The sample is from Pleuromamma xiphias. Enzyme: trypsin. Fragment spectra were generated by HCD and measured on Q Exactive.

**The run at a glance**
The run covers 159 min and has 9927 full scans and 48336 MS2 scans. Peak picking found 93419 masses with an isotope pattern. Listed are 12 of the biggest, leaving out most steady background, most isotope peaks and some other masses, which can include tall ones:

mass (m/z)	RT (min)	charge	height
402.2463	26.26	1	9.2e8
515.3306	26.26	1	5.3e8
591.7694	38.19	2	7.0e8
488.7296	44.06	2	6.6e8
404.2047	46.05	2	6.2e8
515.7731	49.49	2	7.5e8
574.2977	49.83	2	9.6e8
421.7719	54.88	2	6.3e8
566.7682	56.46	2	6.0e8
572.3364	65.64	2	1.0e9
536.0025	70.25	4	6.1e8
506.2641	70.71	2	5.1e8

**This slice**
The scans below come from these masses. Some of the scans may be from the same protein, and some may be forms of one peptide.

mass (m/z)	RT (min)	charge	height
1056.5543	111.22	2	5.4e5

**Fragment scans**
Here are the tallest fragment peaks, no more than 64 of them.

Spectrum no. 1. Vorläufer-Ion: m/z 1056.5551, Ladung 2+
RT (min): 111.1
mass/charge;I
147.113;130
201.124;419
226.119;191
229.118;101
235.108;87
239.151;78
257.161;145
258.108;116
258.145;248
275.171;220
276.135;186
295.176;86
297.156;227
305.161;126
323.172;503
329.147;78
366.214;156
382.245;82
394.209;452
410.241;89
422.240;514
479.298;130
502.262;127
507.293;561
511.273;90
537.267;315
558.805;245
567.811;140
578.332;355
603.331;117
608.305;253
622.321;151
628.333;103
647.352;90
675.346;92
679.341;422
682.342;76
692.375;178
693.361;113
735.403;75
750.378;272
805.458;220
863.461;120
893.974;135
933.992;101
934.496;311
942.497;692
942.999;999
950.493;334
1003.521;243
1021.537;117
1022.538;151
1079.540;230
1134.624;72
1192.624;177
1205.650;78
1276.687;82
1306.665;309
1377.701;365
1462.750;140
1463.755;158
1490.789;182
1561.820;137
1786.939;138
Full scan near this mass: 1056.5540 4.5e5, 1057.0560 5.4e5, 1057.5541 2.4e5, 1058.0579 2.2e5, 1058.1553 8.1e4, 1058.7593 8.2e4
Fragment ions: no assignments
Top candidate: unknown

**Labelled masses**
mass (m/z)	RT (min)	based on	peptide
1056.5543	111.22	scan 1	no label